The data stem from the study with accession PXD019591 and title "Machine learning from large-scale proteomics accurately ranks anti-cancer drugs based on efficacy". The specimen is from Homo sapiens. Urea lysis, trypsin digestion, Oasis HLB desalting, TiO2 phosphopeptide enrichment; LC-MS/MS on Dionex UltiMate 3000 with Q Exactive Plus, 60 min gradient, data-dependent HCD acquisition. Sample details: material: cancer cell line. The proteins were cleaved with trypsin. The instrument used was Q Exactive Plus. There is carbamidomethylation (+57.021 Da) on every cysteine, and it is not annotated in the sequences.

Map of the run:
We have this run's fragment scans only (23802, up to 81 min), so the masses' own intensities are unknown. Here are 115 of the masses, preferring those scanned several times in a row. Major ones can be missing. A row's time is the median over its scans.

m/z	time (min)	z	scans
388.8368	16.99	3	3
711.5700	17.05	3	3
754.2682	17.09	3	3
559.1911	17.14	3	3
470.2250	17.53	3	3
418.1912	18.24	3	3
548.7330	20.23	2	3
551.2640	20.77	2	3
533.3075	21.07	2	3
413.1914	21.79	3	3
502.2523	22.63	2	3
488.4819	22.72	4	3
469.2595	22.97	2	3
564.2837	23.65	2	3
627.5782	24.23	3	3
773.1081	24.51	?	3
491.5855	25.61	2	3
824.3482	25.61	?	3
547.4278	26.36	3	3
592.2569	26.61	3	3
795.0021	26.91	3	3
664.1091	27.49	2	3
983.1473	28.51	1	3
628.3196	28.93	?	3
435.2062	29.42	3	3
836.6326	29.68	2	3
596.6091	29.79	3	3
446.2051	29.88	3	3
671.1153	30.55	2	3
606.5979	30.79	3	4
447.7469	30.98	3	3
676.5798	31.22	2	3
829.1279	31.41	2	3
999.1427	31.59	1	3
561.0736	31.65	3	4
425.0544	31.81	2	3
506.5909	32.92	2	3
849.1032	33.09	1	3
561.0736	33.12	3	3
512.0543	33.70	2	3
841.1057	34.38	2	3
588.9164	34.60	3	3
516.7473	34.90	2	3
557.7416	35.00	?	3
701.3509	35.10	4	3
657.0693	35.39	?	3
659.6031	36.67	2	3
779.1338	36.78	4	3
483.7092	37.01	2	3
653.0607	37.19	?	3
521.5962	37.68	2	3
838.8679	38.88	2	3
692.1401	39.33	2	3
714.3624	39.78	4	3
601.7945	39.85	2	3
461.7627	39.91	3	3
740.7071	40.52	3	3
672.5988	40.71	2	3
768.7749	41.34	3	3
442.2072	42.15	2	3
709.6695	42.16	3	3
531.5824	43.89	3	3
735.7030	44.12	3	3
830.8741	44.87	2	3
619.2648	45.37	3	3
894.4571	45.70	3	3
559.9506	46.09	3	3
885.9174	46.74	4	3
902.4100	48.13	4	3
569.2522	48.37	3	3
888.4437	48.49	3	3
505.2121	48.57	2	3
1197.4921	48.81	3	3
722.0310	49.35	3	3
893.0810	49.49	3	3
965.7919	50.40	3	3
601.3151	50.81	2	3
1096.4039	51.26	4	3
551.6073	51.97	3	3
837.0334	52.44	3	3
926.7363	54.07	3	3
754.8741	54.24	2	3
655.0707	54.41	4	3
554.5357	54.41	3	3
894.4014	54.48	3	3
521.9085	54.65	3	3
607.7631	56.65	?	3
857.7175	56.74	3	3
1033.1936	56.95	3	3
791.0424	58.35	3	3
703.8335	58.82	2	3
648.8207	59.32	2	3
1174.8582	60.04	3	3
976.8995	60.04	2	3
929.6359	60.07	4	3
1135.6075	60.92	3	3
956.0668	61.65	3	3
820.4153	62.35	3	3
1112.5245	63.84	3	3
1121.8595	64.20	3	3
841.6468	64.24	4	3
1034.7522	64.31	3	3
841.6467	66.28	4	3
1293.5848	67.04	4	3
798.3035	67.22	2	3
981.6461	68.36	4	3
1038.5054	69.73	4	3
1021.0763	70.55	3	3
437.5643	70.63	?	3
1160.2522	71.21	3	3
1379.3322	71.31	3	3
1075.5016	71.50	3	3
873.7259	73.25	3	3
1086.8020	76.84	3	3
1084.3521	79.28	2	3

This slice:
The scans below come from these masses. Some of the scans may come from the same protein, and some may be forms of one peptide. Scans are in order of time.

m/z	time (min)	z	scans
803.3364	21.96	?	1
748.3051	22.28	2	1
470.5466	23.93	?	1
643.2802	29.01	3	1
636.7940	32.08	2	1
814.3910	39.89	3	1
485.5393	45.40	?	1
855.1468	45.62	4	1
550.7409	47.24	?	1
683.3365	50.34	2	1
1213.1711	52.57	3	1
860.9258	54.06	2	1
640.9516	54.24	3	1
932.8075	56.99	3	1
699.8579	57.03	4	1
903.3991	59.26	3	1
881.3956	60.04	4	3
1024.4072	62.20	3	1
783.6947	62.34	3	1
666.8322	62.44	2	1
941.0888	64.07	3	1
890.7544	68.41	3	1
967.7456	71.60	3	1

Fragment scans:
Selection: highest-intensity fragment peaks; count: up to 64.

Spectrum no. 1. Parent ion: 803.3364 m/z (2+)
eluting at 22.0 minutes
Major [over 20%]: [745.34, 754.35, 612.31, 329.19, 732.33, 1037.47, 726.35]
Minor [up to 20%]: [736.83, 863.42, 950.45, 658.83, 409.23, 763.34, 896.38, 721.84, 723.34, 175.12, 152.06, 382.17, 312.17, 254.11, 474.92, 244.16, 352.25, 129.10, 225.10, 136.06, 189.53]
Leading candidate: S[Phospho]TTQASSHNPGEPGR
Probability: 55%
Alternatives: STT[Phospho]QASSHNPGEPGR, 30%; ST[Phospho]TQASSHNPGEPGR, 15%
Protein: Specifically androgen-regulated gene protein (SARG, Q9BW04)
Annotated peaks for the first candidate: 175.12: y1 | 225.10: int(SH) | 312.17: y3-17 | 329.19: y3 | 612.31: y6 | 726.35: y7 | 754.35: p-98^2 | 863.42: y8 | 896.38: b9-98 | 950.45: y9 | 1037.47: y10

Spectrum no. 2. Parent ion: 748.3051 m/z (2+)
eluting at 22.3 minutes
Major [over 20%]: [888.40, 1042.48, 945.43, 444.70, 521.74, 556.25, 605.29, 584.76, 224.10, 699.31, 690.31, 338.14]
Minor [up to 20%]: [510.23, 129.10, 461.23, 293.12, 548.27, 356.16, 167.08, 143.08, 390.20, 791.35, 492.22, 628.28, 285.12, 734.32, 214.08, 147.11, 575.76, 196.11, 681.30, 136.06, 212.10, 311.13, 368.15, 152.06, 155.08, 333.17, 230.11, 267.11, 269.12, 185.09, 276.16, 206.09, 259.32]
Leading candidate: AASGS[Phospho]PGPGEGSAGGEK
Probability: 99%
Alternatives: none found
Protein: Transcription intermediary factor 1-beta (TRIM28, Q13263)
Annotated peaks: 129.10: y1-18 | 143.08: b2 | 147.11: y1 | 155.08: int(PG) | 212.10: b3-18 | 230.11: b3 | 269.12: b4-18 | 276.16: y2 | 333.17: y3 | 356.16: b5-98 | 390.20: y4 | 444.70: y10^2 | 461.23: y5 | 510.23: b7-98 | 521.74: y12^2 | 548.27: y6 | 556.25: y13-98^2 | 584.76: y14-98^2 | 605.29: y7 | 628.28: y15-98^2 | 699.31: p-98^2 | 734.32: y8 | 791.35: y9 | 888.40: y10 | 945.43: y11 | 1042.48: y12

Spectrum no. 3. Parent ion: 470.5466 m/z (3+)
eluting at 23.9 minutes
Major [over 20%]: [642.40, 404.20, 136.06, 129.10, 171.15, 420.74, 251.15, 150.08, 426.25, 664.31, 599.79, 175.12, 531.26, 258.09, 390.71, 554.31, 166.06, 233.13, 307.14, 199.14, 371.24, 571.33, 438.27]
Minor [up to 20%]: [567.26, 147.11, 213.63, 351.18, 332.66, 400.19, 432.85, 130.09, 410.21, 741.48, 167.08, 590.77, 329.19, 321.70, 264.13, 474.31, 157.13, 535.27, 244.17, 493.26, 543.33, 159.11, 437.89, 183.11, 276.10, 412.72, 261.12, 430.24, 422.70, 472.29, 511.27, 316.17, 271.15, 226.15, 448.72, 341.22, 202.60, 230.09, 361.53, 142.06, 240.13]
Leading candidate: IHT[Phospho]GEKPYPCK
Probability: 99%
Alternatives: none found
Protein: DNA-binding protein REPIN1 (REPIN1, Q9BWE0)
Annotated peaks: 129.10: y1-18 | 130.09: y1-17 | 147.11: y1 | 202.60: y3^2 | 251.15: b2 | 307.14: y2 | 332.66: y5^2 | 404.20: y3 | 432.85: y10^3 | 437.89: p-98^3 | 531.26: y9-98^2 | 567.26: y4 | 599.79: y10-98^2 | 664.31: y5

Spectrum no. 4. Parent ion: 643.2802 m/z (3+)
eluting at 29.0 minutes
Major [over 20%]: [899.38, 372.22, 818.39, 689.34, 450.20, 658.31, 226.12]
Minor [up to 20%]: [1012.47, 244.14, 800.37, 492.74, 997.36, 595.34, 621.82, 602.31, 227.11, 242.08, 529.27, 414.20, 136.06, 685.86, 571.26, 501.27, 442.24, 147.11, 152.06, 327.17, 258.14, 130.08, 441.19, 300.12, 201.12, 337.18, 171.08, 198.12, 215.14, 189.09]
Leading candidate: SRPTSEGS[Phospho]DIESTEPQK
Probability: 98%
Alternatives: none found
Protein: La-related protein 7 (LARP7, Q4G0J3)
Annotated peaks: 130.08: y1-17 | 147.11: y1 | 171.08: int(TS-18) | 189.09: int(TS) | 198.12: int(PQ-28) | 226.12: int(PQ) | 227.11: b2-17 | 244.14: b2 | 258.14: y2-17 | 372.22: y3 | 442.24: b4 | 450.20: b9-98^2 | 501.27: y4 | 529.27: b5 | 571.26: b11-98^2 | 602.31: y5 | 658.31: b6 | 689.34: y6 | 800.37: y7-18 | 818.39: y7 | 899.38: b9-98 | 997.36: b9 | 1012.47: b10-98

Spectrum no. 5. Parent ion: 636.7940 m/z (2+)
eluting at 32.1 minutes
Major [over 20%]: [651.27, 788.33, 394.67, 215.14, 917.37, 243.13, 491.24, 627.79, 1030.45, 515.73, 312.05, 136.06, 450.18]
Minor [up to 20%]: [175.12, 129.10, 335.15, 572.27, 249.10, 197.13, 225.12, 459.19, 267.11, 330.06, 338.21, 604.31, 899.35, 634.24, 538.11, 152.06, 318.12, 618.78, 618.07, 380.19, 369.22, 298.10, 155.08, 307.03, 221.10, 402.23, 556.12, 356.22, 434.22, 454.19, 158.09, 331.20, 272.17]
Leading candidate: ELLEHCGVCR
Probability: 99%
Alternatives: none found
Protein: Transcription intermediary factor 1-beta (TRIM28, Q13263)
Annotated peaks: 158.09: y1-17 | 175.12: y1 | 215.14: a2 | 225.12: b2-18 | 243.13: b2 | 249.10: int(EH-18) | 267.11: int(EH) | 298.10: int(HC) | 318.12: y2-17 | 335.15: y2 | 338.21: b3-18 | 356.22: b3 | 380.19: int(LEH) | 394.67: y6^2 | 434.22: y3 | 450.18: y7-18^2 | 454.19: int(HCGV) | 459.19: y7^2 | 491.24: y4 | 515.73: y8^2 | 572.27: y9^2 | 604.31: b5-18 | 627.79: p-18^2 | 634.24: y5-17 | 651.27: y5 | 788.33: y6 | 899.35: y7-18 | 917.37: y7 | 1030.45: y8

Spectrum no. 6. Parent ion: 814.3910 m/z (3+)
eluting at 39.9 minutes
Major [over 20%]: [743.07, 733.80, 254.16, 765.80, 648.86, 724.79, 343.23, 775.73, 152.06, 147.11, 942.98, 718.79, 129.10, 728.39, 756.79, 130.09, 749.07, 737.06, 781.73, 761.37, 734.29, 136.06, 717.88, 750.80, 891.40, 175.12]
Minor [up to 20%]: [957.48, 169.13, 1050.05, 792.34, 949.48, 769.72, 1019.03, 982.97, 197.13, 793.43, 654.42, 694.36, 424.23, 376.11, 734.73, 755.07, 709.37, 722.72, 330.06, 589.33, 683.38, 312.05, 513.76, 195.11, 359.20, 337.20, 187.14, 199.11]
Leading candidate: RPTS[Phospho]NGVVSS[Phospho]PNSTSRPTLPVK
Probability: 45%
Alternatives: RPT[Phospho]SNGVVSS[Phospho]PNSTSRPTLPVK, 40%
Protein: SUZ RNA-binding domain-containing (SZRD1, Q7Z422)
Annotated peaks for the first candidate: 129.10: y1-18 | 130.09: y1-17 | 147.11: y1 | 254.16: b2 | 337.20: b3-18 | 343.23: y3 | 424.23: b4-98 | 648.86: y12^2 | 654.42: y6 | 683.38: y13-98^2 | 694.36: b7-98 | 781.73: p-98^3 | 792.34: b7 | 793.43: b8-98 | 891.40: b8

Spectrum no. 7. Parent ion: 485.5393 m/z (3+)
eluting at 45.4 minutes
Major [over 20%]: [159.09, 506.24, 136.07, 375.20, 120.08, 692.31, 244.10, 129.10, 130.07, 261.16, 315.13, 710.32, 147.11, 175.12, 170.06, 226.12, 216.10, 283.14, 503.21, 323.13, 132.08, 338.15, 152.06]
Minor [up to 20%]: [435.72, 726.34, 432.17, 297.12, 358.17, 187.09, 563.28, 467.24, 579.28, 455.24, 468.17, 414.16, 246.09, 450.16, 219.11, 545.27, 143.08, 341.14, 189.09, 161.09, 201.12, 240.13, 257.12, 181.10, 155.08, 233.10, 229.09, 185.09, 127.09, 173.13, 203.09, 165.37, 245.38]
Leading candidate: STNEAMEWMNNK
Probability: 99%
Alternatives: none found
Protein: Heat shock 70 kDa protein 4 (HSPA4, P34932)
Annotated peaks: 129.10: y1-18 | 147.11: y1 | 159.09: immonium W | 161.09: a2 | 189.09: b2 | 261.16: y2 | 297.12: int(NEA-18) | 315.13: int(NEA) | 338.15: y5-17^2 | 358.17: y3-17 | 375.20: y3 | 414.16: b4-18 | 432.17: b4 | 503.21: b5 | 506.24: y4 | 692.31: y5

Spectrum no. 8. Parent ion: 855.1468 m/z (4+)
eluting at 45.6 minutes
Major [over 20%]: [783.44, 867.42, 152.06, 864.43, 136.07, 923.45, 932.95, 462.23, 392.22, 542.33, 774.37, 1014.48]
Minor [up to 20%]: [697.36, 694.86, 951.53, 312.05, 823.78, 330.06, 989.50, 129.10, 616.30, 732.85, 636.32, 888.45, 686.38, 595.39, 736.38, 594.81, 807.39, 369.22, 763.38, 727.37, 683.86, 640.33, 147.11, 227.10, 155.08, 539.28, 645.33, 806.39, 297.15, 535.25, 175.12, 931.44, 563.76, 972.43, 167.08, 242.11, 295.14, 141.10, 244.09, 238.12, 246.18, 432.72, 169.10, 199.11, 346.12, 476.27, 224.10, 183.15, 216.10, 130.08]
Leading candidate: SRPEAVSHPLNTVTEDMYTNGS[Phospho]PAPGSPAQVK
Probability: 90%
Alternatives: none found
Protein: 55 kDa erythrocyte membrane protein (MPP1, Q00013)
Annotated peaks: 129.10: y1-18 | 130.08: y1-17 | 141.10: int(PA-28) | 147.11: y1 | 155.08: int(PG) | 169.10: int(PA) | 199.11: int(PE-28) | 216.10: int(NT) | 224.10: int(PGS-18) | 227.10: int(PE) | 242.11: int(PGS) | 246.18: y2 | 297.15: int(PAQ) | 346.12: int(TED) | 392.22: y8^2 | 432.72: b8^2 | 476.27: y10^2 | 539.28: y12-98^2 | 542.33: y5 | 594.81: b11^2 | 636.32: b12-18^2 | 640.33: b6 | 645.33: b12^2 | 686.38: y7 | 694.86: b13^2 | 727.37: b7 | 736.38: b14-18^2 | 783.44: y8 | 864.43: b8 | 867.42: b16^2 | 932.95: b17^2 | 951.53: y10 | 1014.48: b18^2

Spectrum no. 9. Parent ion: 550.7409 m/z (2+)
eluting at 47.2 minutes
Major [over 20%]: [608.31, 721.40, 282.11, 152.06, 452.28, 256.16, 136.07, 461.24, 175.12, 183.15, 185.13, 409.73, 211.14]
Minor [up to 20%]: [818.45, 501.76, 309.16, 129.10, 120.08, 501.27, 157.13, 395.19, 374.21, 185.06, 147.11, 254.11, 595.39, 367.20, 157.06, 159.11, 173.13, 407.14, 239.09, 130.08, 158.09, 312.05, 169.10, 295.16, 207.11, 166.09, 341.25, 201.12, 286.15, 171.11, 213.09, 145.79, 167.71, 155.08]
Leading candidate: S[Phospho]DPLFSAQR
Probability: 99%
Alternatives: none found
Protein: Set1/Ash2 histone methyltransferase complex subunit ASH2 (ASH2L, Q9UBL3)
Annotated peaks: 120.08: immonium F | 158.09: y1-17 | 175.12: y1 | 183.15: int(PL-28) | 185.06: b2-98 | 211.14: int(PL) | 213.09: int(DP) | 282.11: b3-98 | 286.15: y2-17 | 374.21: y3 | 395.19: b4-98 | 409.73: y7^2 | 608.31: y5 | 721.40: y6 | 818.45: y7

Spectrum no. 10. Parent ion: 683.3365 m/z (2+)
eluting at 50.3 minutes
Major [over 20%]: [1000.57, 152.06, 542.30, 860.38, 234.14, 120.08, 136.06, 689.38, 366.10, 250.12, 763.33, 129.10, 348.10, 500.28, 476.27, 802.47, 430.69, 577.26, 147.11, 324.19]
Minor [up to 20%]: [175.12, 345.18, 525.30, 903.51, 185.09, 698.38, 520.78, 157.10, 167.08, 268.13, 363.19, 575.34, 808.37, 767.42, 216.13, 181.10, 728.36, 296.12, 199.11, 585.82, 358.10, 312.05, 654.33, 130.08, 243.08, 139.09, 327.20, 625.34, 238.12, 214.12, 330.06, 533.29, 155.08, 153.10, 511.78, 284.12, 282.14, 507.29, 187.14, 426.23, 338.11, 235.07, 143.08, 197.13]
Leading candidate: PST[Phospho]PTINVLESK
Probability: 98%
Alternatives: none found
Protein: Histone-lysine N-methyltransferase EZH2 (EZH2, Q15910)
Annotated peaks: 129.10: y1-18 | 147.11: y1 | 157.10: a2 | 167.08: b2-18 | 181.10: int(PT-18) | 185.09: b2 | 199.11: int(PT) | 214.12: int(NV) | 216.13: y2-18 | 234.14: y2 | 268.13: b3-98 | 327.20: int(INV) | 338.11: a3 | 345.18: y3-18 | 348.10: b3-18 | 363.19: y3 | 366.10: b3 | 426.23: int(PTIN) | 476.27: y4 | 525.30: int(PTINV) | 542.30: y10-98^2 | 575.34: y5 | 585.82: y11-98^2 | 689.38: y6 | 802.47: y7 | 903.51: y8 | 1000.57: y9

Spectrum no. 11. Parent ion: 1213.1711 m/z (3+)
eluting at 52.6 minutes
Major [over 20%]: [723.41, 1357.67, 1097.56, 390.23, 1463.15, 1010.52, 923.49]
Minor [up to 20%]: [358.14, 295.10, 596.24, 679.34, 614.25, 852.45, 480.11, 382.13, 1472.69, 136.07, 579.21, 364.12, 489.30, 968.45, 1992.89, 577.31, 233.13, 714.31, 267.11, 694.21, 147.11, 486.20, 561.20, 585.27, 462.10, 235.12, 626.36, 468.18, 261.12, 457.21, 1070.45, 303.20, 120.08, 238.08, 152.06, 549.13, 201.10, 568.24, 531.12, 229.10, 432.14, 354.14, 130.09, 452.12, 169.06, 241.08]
Leading candidate: QGS[Phospho]GSSQPMEVQEGYGFGSGDDPYSSAEPHVSGVK
Probability: 60%
Alternatives: QGSGS[Phospho]SQPMEVQEGYGFGSGDDPYSSAEPHVSGVK, 30%; QGSGSS[Phospho]QPMEVQEGYGFGSGDDPYSSAEPHVSGVK, 5%
Protein: Transcription intermediary factor 1-beta (TRIM28, Q13263)
Annotated peaks for the first candidate: 120.08: immonium F | 130.09: y1-17 | 147.11: y1 | 169.06: b2-17 | 201.10: int(PM-28) | 229.10: int(PM) | 235.12: int(PH) | 303.20: y3 | 358.14: int(PME) | 390.23: y4 | 457.21: int(PMEV) | 480.11: b5-17 | 486.20: b6-98 | 489.30: y5 | 577.31: int(PHVSGV) | 585.27: int(PMEVQ) | 614.25: b7-98 | 626.36: y6 | 679.34: y13^2 | 694.21: b7-18 | 714.31: int(PMEVQE) | 723.41: y7 | 852.45: y8 | 923.49: y9 | 1010.52: y10 | 1070.45: b11-98 | 1097.56: y11 | 1357.67: y13 | 1472.69: y14 | 1992.89: y20

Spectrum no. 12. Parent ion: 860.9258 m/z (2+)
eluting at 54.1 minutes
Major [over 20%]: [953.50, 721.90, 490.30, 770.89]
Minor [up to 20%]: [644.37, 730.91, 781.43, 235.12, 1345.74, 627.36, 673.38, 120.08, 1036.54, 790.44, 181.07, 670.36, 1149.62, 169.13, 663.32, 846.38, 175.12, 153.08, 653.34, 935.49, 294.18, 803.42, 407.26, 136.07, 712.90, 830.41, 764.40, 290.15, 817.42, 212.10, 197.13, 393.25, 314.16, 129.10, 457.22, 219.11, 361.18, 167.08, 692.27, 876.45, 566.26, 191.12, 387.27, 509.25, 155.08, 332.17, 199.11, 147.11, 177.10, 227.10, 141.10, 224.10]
Leading candidate: none found

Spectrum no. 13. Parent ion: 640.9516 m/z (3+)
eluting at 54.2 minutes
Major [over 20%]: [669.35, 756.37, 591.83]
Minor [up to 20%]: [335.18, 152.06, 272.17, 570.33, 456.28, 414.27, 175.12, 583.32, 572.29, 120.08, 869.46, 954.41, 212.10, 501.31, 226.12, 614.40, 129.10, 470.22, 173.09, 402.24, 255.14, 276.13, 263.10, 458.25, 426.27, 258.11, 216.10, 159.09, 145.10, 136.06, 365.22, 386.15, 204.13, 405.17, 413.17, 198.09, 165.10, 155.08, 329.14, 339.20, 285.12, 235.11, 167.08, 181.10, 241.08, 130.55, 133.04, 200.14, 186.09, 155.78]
Leading candidate: AGPCSLS[Phospho]QGNLSPNWPR
Probability: 65%
Alternatives: AGPCS[Phospho]LSQGNLSPNWPR, 30%
Protein: Rho GTPase-activating protein 6 (ARHGAP6, O43182)
Annotated peaks for the first candidate: 133.04: immonium C(cam) | 155.08: int(GP) | 159.09: immonium W | 175.12: y1 | 212.10: int(PN) | 226.12: b3 | 255.14: y2-17 | 272.17: y2 | 335.18: y5^2 | 386.15: b4 | 458.25: y3 | 572.29: y4 | 669.35: y5 | 756.37: y6 | 869.46: y7 | 954.41: b10-98

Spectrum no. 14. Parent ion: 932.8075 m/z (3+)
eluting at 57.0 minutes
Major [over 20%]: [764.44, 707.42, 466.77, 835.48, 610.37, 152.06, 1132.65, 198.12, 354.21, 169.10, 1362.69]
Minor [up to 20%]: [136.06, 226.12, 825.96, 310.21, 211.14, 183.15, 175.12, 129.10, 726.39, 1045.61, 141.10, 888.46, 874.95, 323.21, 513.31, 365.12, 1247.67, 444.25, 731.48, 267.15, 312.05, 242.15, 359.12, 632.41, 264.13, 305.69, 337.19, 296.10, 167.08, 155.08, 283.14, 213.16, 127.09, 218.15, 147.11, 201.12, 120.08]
Leading candidate: S[Phospho]KS[Phospho]PPKVPIVIQDDSLPAGPPPQIR
Probability: 99%
Alternatives: none found
Protein: SUZ RNA-binding domain-containing (SZRD1, Q7Z422)
Annotated peaks: 127.09: int(GP-28) | 141.10: int(PA-28) | 155.08: int(GP) | 169.10: int(PA) | 175.12: y1 | 183.15: int(PI-28) | 198.12: b2-98 | 201.12: int(SL) | 211.14: int(PI) | 213.16: int(IV) | 226.12: int(PQ) | 242.15: int(IQ) | 296.10: b2 | 305.69: y5^2 | 310.21: int(VPI) | 323.21: int(PPK) | 354.21: y6^2 | 359.12: int(QDD) | 365.12: b3-98 | 466.77: y9^2 | 513.31: y4 | 610.37: y5 | 632.41: int(PPKVPI) | 707.42: y6 | 726.39: b13-98^2 | 764.44: y7 | 835.48: y8 | 1045.61: y10 | 1132.65: y11 | 1247.67: y12 | 1362.69: y13

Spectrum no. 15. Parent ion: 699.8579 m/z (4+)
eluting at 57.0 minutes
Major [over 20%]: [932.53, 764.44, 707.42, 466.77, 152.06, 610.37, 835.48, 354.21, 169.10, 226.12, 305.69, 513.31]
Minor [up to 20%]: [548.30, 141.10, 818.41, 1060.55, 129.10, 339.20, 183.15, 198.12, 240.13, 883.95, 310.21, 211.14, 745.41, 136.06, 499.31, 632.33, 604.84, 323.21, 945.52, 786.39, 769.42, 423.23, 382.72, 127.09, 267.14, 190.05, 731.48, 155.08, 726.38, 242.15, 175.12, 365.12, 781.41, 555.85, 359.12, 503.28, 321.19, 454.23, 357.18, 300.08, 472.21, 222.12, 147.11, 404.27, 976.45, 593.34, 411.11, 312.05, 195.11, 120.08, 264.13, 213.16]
The same neutral mass as scan 14, at another charge and at about the same time. The peaks in common include scan 14's y4, y5, y5^2, y6, y6^2, y7, y8 and y9^2.
Leading candidate: S[Phospho]KS[Phospho]PPKVPIVIQDDSLPAGPPPQIR
Probability: 99%
Alternatives: none found
Protein: SUZ RNA-binding domain-containing (SZRD1, Q7Z422)
Annotated peaks: 127.09: int(GP-28) | 141.10: int(PA-28) | 155.08: int(GP) | 169.10: int(PA) | 175.12: y1 | 183.15: int(PI-28) | 195.11: int(PP) | 198.12: b2-98 | 211.14: int(PI) | 213.16: int(IV) | 226.12: int(PQ) | 242.15: int(IQ) | 305.69: y5^2 | 310.21: int(VPI) | 323.21: int(PPK) | 339.20: int(PQI) | 354.21: y6^2 | 357.18: int(IQD) | 359.12: int(QDD) | 365.12: b3-98 | 382.72: y7^2 | 466.77: y9^2 | 472.21: int(IQDD) | 513.31: y4 | 548.30: b10-98^2 | 593.34: y5-17 | 604.84: b11-98^2 | 610.37: y5 | 707.42: y6 | 726.38: b13-98^2 | 764.44: y7 | 786.39: b7-98 | 835.48: y8 | 883.95: b16-98^2 | 932.53: y9

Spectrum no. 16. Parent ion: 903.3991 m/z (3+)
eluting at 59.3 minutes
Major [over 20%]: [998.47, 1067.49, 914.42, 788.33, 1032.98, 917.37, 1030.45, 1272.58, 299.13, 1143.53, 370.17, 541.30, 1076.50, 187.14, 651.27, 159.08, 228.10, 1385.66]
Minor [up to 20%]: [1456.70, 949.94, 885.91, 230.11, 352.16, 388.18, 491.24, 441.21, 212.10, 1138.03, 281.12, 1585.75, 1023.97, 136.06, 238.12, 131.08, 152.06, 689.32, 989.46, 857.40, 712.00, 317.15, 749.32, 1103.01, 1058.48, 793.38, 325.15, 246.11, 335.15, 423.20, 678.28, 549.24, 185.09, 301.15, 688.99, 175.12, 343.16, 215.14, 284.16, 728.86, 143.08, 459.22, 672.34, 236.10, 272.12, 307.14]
Relative to scan 5, the neutral mass is about 1435.60 Da heavier. Shared peaks include scan 5's y1, y2, y4, y5, y6, y7 and y8.
Leading candidate: SASAAASS[Phospho]PAGGGAEALELLEHCGVCR
Probability: 98%
Alternatives: none found
Protein: Transcription intermediary factor 1-beta (TRIM28, Q13263)
Annotated peaks: 131.08: a2 | 143.08: int(AA) | 159.08: b2 | 175.12: y1 | 212.10: int(ASA-18) | 228.10: b3-18 | 230.11: int(ASA) | 246.11: b3 | 272.12: int(AEA) | 299.13: b4-18 | 301.15: int(ASAA) | 317.15: b4 | 335.15: y2 | 370.17: b5-18 | 388.18: b5 | 441.21: b6-18 | 459.22: b6 | 491.24: y4 | 651.27: y5 | 728.86: y12^2 | 788.33: y6 | 793.38: y13^2 | 857.40: y15^2 | 885.91: y16^2 | 914.42: y17^2 | 917.37: y7 | 949.94: y18^2 | 989.46: y19-18^2 | 998.47: y19^2 | 1030.45: y8 | 1032.98: y20-98^2 | 1076.50: y21-98^2 | 1143.53: y9 | 1272.58: y10 | 1385.66: y11 | 1456.70: y12 | 1585.75: y13

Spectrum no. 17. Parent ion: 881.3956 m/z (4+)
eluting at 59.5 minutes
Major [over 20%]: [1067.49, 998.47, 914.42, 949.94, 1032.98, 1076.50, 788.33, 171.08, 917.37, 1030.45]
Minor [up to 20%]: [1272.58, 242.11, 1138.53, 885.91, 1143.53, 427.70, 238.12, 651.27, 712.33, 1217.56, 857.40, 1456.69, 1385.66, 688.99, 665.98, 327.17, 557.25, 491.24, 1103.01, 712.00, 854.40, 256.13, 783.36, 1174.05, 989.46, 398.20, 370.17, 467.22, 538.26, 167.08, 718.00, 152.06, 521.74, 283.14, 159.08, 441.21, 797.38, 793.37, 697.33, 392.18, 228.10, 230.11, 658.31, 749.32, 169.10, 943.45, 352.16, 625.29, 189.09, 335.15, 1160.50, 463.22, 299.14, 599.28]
Against scan 16, this peptide measures about 814.38 Da heavier. Recurring here: that scan's y11, y12, y13^2, y15^2, y16^2, y17^2, y18^2 and y19^2.
Leading candidate: STAPSAAASASASAAASS[Phospho]PAGGGAEALELLEHCGVCR
Probability: 85%
Alternatives: none found
Protein: Transcription intermediary factor 1-beta (TRIM28, Q13263)
Annotated peaks: 159.08: int(SA) | 169.10: int(AP) | 171.08: b2-18 | 189.09: b2 | 230.11: int(SAA) | 238.12: int(APS-18) | 242.11: b3-18 | 256.13: int(APS) | 283.14: int(PAGG) | 327.17: int(APSA) | 335.15: y2 | 398.20: int(PSAAA) | 491.24: y4 | 651.27: y5 | 665.98: y19^3 | 788.33: y6 | 793.37: y13^2 | 797.38: b10-18 | 857.40: y15^2 | 885.91: y16^2 | 914.42: y17^2 | 917.37: y7 | 949.94: y18^2 | 989.46: y19-18^2 | 998.47: y19^2 | 1030.45: y8 | 1032.98: y20-98^2 | 1076.50: y21-98^2 | 1143.53: y9 | 1272.58: y10 | 1385.66: y11 | 1456.69: y12

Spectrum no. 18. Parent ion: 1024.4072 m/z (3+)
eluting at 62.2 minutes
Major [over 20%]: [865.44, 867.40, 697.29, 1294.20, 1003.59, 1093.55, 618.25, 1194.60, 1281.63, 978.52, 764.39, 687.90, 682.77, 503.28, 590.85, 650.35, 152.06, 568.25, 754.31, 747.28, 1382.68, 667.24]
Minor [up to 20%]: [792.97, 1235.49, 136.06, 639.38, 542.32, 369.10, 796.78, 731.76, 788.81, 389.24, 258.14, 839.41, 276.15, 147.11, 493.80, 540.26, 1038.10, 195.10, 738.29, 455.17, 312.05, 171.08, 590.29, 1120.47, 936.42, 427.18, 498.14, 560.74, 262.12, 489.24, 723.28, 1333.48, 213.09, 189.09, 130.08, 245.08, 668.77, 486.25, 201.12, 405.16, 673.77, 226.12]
Leading candidate: MADHLEGLS[Phospho]S[Phospho]DDEETSTDITNFNLEK
Probability: 99%
Alternatives: none found
Protein: PAX3- and PAX7-binding protein 1 (PAXBP1, Q9Y5B6)
Annotated peaks: 130.08: y1-17 | 147.11: y1 | 171.08: int(TS-18) | 189.09: int(TS) | 245.08: int(DE) | 258.14: y2-18 | 262.12: int(NF) | 276.15: y2 | 389.24: y3 | 405.16: int(TSTD) | 427.18: a4 | 455.17: b4 | 486.25: y4-17 | 503.28: y4 | 540.26: a5 | 568.25: b5 | 650.35: y5 | 667.24: b12-98^2 | 697.29: b6 | 731.76: b13-98^2 | 754.31: b7 | 764.39: y6 | 839.41: a8 | 865.44: y7 | 867.40: b8 | 936.42: b9-98 | 978.52: y8 | 1093.55: y9 | 1194.60: y10 | 1281.63: y11 | 1333.48: b12-98 | 1382.68: y12

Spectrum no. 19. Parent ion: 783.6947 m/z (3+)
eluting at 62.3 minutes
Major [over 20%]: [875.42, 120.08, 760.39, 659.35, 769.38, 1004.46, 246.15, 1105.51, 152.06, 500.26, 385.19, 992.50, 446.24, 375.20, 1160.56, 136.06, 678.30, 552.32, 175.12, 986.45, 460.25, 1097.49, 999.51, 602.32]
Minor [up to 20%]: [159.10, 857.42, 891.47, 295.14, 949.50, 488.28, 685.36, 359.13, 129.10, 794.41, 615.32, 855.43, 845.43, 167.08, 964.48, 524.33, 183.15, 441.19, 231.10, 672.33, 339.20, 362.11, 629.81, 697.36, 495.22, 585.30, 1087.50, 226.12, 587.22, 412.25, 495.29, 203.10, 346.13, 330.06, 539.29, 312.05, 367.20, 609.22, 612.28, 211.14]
Leading candidate: SS[Phospho]PLKLEFDFTEDTGNIEAR
Probability: 60%
Alternatives: S[Phospho]SPLKLEFDFTEDTGNIEAR, 35%
Protein: Transforming acidic coiled-coil-containing protein 1 (TACC1, O75410)
Annotated peaks for the first candidate: 120.08: immonium F | 175.12: y1 | 183.15: int(PL-28) | 211.14: int(PL) | 246.15: y2 | 367.20: b4-98 | 375.20: y3 | 488.28: y4 | 495.29: b5-98 | 500.26: b9-98^2 | 585.30: y5-17 | 602.32: y5 | 659.35: y6 | 760.39: y7 | 857.42: y8-18 | 875.42: y8 | 986.45: y9-18 | 1004.46: y9 | 1087.50: y10-18 | 1097.49: b9 | 1105.51: y10

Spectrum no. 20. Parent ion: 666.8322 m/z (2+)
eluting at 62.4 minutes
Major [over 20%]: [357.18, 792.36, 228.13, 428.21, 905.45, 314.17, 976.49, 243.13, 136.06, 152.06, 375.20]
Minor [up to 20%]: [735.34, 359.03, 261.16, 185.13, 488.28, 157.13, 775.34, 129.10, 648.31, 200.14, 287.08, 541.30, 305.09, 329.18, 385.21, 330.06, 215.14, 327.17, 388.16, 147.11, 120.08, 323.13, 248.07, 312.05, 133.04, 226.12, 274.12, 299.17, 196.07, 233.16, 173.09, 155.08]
Leading candidate: unassigned

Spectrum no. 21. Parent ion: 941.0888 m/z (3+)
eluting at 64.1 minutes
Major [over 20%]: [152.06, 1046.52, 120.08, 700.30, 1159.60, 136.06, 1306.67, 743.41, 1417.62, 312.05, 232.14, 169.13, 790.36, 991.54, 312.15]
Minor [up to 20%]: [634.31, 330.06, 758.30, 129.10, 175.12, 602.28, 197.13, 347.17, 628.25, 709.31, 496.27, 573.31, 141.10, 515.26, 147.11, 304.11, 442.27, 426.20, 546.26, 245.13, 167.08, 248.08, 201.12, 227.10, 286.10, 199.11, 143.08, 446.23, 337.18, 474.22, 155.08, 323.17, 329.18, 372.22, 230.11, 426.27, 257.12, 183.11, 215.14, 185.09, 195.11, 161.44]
Leading candidate: KAELMGISTDIFPVDNSDTSSS[Phospho]VDGR
Probability: 85%
Alternatives: KAELMGISTDIFPVDNSDTSS[Phospho]SVDGR, 10%
Protein: PHD finger protein 14 (PHF14, O94880)
Annotated peaks for the first candidate: 120.08: immonium F | 169.13: int(PV-28) | 175.12: y1 | 183.11: b2-17 | 197.13: int(PV) | 201.12: int(IS) | 232.14: y2 | 245.13: int(FP) | 286.10: int(STD-18) | 304.11: int(STD) | 312.15: b3-17 | 329.18: b3 | 347.17: y3 | 426.20: int(PVDN) | 442.27: b4 | 446.23: y4 | 515.26: y5-98 | 573.31: b5 | 602.28: y6-98 | 628.25: int(PVDNSD) | 709.31: y14-98^2 | 743.41: b7 | 758.30: y14^2 | 1046.52: b10 | 1159.60: b11 | 1306.67: b12 | 1417.62: y14-98

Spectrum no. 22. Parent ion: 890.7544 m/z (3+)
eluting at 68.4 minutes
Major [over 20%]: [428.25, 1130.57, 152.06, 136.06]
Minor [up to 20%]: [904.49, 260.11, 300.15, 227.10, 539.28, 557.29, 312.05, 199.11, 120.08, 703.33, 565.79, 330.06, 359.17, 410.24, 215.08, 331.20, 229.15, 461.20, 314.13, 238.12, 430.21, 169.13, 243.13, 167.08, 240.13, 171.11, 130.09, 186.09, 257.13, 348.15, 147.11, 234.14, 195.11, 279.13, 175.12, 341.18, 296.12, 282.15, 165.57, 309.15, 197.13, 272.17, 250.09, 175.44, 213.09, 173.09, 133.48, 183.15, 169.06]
Leading candidate: GAMVASFS[Phospho]PAAGQLATPESFIEPPSK
Probability: 50%
Alternatives: GAMVASFSPAAGQLAT[Phospho]PESFIEPPSK, 25%; GAMVAS[Phospho]FSPAAGQLATPESFIEPPSK, 15%
Protein: mRNA-decapping enzyme 1A (DCP1A, Q9NPI6)
Annotated peaks for the first candidate: 120.08: immonium F | 130.09: y1-17 | 147.11: y1 | 171.11: int(VA) | 173.09: int(AT) | 186.09: int(GQ) | 195.11: int(PP) | 199.11: int(TP) | 227.10: int(PE) | 234.14: y2 | 240.13: int(PAA) | 243.13: int(IE) | 257.13: int(AGQ) | 260.11: b3 | 282.15: int(PPS) | 296.12: int(PES-18) | 314.13: int(PES) | 331.20: y3 | 359.17: b4 | 410.24: y4-18 | 428.25: y4 | 430.21: b5 | 461.20: int(PESF) | 539.28: y5-18 | 557.29: y5 | 565.79: y10^2 | 703.33: int(PESFIE) | 904.49: y8 | 1130.57: y10

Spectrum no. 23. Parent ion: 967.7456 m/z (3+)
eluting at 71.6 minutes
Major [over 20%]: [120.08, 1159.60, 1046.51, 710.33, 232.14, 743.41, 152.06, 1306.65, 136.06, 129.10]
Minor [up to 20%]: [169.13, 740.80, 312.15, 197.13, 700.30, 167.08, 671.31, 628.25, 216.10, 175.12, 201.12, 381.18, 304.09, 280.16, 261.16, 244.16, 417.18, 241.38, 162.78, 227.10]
Leading candidate: KAELMGISTDIFPVDNS[Phospho]DTSSS[Phospho]VDGR
Probability: 10%
Alternatives: KAELMGISTDIFPVDNS[Phospho]DTSS[Phospho]SVDGR, 10%; KAELMGISTDIFPVDNS[Phospho]DTS[Phospho]SSVDGR, 5%; KAELMGISTDIFPVDNSDTS[Phospho]SS[Phospho]VDGR, 5%
Protein: PHD finger protein 14 (PHF14, O94880), if the peptide is right
Annotated peaks for the first candidate: 120.08: immonium F | 169.13: int(PV-28) | 175.12: y1 | 197.13: int(PV) | 201.12: int(IS) | 232.14: y2 | 261.16: int(IF) | 312.15: b3-17 | 743.41: b7 | 1046.51: b10 | 1159.60: b11 | 1306.65: b12

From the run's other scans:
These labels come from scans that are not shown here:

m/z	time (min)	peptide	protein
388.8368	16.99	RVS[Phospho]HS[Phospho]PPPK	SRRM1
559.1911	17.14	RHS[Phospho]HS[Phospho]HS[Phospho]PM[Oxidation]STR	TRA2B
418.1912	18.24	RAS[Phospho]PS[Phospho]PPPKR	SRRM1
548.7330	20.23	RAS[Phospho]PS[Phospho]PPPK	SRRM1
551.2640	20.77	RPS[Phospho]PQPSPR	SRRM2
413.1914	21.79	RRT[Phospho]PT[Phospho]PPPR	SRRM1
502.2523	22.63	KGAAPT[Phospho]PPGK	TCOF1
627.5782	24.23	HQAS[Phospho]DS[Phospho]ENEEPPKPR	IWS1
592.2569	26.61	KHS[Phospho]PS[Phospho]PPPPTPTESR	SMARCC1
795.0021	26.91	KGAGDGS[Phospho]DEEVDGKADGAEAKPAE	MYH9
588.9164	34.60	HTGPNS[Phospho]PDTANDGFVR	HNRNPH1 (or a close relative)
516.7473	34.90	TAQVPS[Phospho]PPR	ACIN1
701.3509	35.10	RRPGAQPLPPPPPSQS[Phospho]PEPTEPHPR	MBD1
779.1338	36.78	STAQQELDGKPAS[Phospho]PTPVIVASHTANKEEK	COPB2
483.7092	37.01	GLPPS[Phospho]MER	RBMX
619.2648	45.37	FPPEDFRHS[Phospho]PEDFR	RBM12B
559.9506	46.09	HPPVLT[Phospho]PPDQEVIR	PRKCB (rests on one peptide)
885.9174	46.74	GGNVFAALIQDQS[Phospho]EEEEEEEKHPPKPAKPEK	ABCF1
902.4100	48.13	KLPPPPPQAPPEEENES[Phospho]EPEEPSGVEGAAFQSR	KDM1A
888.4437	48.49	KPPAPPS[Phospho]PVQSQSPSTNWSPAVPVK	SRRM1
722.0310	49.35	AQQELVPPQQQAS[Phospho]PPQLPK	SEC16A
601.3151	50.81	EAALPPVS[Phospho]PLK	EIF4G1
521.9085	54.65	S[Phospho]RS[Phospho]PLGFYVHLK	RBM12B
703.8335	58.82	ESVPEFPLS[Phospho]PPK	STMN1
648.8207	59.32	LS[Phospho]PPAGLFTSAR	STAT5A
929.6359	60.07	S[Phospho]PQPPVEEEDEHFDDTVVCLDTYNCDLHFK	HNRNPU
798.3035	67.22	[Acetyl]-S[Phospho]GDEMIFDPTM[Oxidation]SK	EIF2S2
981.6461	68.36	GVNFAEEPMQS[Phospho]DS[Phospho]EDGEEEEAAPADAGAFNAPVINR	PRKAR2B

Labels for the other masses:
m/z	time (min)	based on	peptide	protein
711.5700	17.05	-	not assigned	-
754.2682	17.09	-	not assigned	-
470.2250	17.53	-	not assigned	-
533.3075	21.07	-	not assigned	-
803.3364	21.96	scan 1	S[Phospho]TTQASSHNPGEPGR (site uncertain)	SARG
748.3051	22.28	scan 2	AASGS[Phospho]PGPGEGSAGGEK	TRIM28
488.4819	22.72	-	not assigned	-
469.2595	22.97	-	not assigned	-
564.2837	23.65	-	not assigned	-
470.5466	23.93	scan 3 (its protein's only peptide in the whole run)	IHT[Phospho]GEKPYPCK	REPIN1 (rests on one peptide)
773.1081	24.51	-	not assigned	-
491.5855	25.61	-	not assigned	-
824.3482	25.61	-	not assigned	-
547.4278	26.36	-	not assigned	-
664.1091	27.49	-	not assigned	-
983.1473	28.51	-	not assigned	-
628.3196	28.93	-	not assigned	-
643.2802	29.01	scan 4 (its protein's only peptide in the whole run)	SRPTSEGS[Phospho]DIESTEPQK	LARP7 (rests on one peptide)
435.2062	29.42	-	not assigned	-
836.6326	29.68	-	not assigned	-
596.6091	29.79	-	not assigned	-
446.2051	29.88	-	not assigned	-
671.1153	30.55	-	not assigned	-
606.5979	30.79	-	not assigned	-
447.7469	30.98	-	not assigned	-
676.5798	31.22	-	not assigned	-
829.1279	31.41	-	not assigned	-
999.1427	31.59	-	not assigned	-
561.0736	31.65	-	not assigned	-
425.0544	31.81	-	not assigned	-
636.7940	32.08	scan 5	ELLEHCGVCR	TRIM28
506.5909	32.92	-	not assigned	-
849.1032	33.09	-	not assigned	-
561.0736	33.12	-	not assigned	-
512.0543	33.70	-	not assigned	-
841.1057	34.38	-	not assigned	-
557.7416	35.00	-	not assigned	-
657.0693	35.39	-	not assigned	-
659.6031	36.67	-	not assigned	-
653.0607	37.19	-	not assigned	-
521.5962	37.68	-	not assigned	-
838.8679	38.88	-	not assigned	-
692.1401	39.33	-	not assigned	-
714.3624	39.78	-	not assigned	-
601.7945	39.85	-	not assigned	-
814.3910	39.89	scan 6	RPTS[Phospho]NGVVSS[Phospho]PNSTSRPTLPVK (site uncertain)	SZRD1
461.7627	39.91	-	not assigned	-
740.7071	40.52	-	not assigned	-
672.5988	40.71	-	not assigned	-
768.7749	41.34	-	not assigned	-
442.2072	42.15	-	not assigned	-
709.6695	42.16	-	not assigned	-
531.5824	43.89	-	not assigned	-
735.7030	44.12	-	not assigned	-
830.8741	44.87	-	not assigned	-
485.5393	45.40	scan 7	STNEAMEWMNNK	HSPA4
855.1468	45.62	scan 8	SRPEAVSHPLNTVTEDMYTNGS[Phospho]PAPGSPAQVK	MPP1
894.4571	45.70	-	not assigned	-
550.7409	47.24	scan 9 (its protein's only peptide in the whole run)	S[Phospho]DPLFSAQR	ASH2L (rests on one peptide)
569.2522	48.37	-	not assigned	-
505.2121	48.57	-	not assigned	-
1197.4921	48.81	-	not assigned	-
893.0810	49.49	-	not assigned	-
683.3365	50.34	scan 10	PST[Phospho]PTINVLESK	EZH2
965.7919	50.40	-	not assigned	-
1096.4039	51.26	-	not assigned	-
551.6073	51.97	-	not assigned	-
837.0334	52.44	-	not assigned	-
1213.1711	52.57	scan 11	QGS[Phospho]GSSQPMEVQEGYGFGSGDDPYSSAEPHVSGVK (site uncertain)	TRIM28
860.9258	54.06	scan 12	not assigned	-
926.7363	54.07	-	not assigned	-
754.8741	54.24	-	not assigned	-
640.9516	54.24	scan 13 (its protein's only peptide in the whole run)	AGPCSLS[Phospho]QGNLSPNWPR (site uncertain)	ARHGAP6 (rests on one peptide)
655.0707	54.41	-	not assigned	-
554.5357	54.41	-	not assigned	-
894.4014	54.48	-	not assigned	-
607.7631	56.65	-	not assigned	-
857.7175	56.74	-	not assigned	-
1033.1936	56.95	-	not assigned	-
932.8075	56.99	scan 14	S[Phospho]KS[Phospho]PPKVPIVIQDDSLPAGPPPQIR	SZRD1
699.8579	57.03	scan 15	S[Phospho]KS[Phospho]PPKVPIVIQDDSLPAGPPPQIR	SZRD1
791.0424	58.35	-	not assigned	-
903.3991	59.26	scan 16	SASAAASS[Phospho]PAGGGAEALELLEHCGVCR	TRIM28
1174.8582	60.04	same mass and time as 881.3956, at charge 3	STAPSAAASASASAAASS[Phospho]PAGGGAEALELLEHCGVCR	TRIM28
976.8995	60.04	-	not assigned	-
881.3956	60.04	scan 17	STAPSAAASASASAAASS[Phospho]PAGGGAEALELLEHCGVCR	TRIM28
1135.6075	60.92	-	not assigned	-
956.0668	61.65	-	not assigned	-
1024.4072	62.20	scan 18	MADHLEGLS[Phospho]S[Phospho]DDEETSTDITNFNLEK	PAXBP1
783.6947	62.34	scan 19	SS[Phospho]PLKLEFDFTEDTGNIEAR (site uncertain)	TACC1
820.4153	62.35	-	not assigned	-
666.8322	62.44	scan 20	not assigned	-
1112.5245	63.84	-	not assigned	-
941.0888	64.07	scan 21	KAELMGISTDIFPVDNSDTSSS[Phospho]VDGR (site uncertain)	PHF14
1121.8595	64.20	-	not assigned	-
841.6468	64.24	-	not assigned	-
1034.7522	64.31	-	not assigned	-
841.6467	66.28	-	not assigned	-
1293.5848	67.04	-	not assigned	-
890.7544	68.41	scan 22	GAMVASFS[Phospho]PAAGQLATPESFIEPPSK (site uncertain)	DCP1A
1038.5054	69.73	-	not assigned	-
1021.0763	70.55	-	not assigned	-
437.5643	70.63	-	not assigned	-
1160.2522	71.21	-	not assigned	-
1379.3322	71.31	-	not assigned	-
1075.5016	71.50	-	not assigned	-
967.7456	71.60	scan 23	KAELMGISTDIFPVDNS[Phospho]DTSSS[Phospho]VDGR (only a guess)	PHF14, if the peptide is right
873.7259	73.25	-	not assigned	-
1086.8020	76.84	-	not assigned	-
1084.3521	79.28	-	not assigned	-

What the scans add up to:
- Scans 2, 5, 11, 16 and 17: 5 peptides of Transcription intermediary factor 1-beta (TRIM28, Q13263). These scans cover residues 15-31, 33-69 and 435-469 of its 835 residues.
- Scans 6, 14 and 15: 2 peptides of SUZ RNA-binding domain-containing (SZRD1, Q7Z422). These scans cover residues 37-61 and 65-86 of its 152 residues.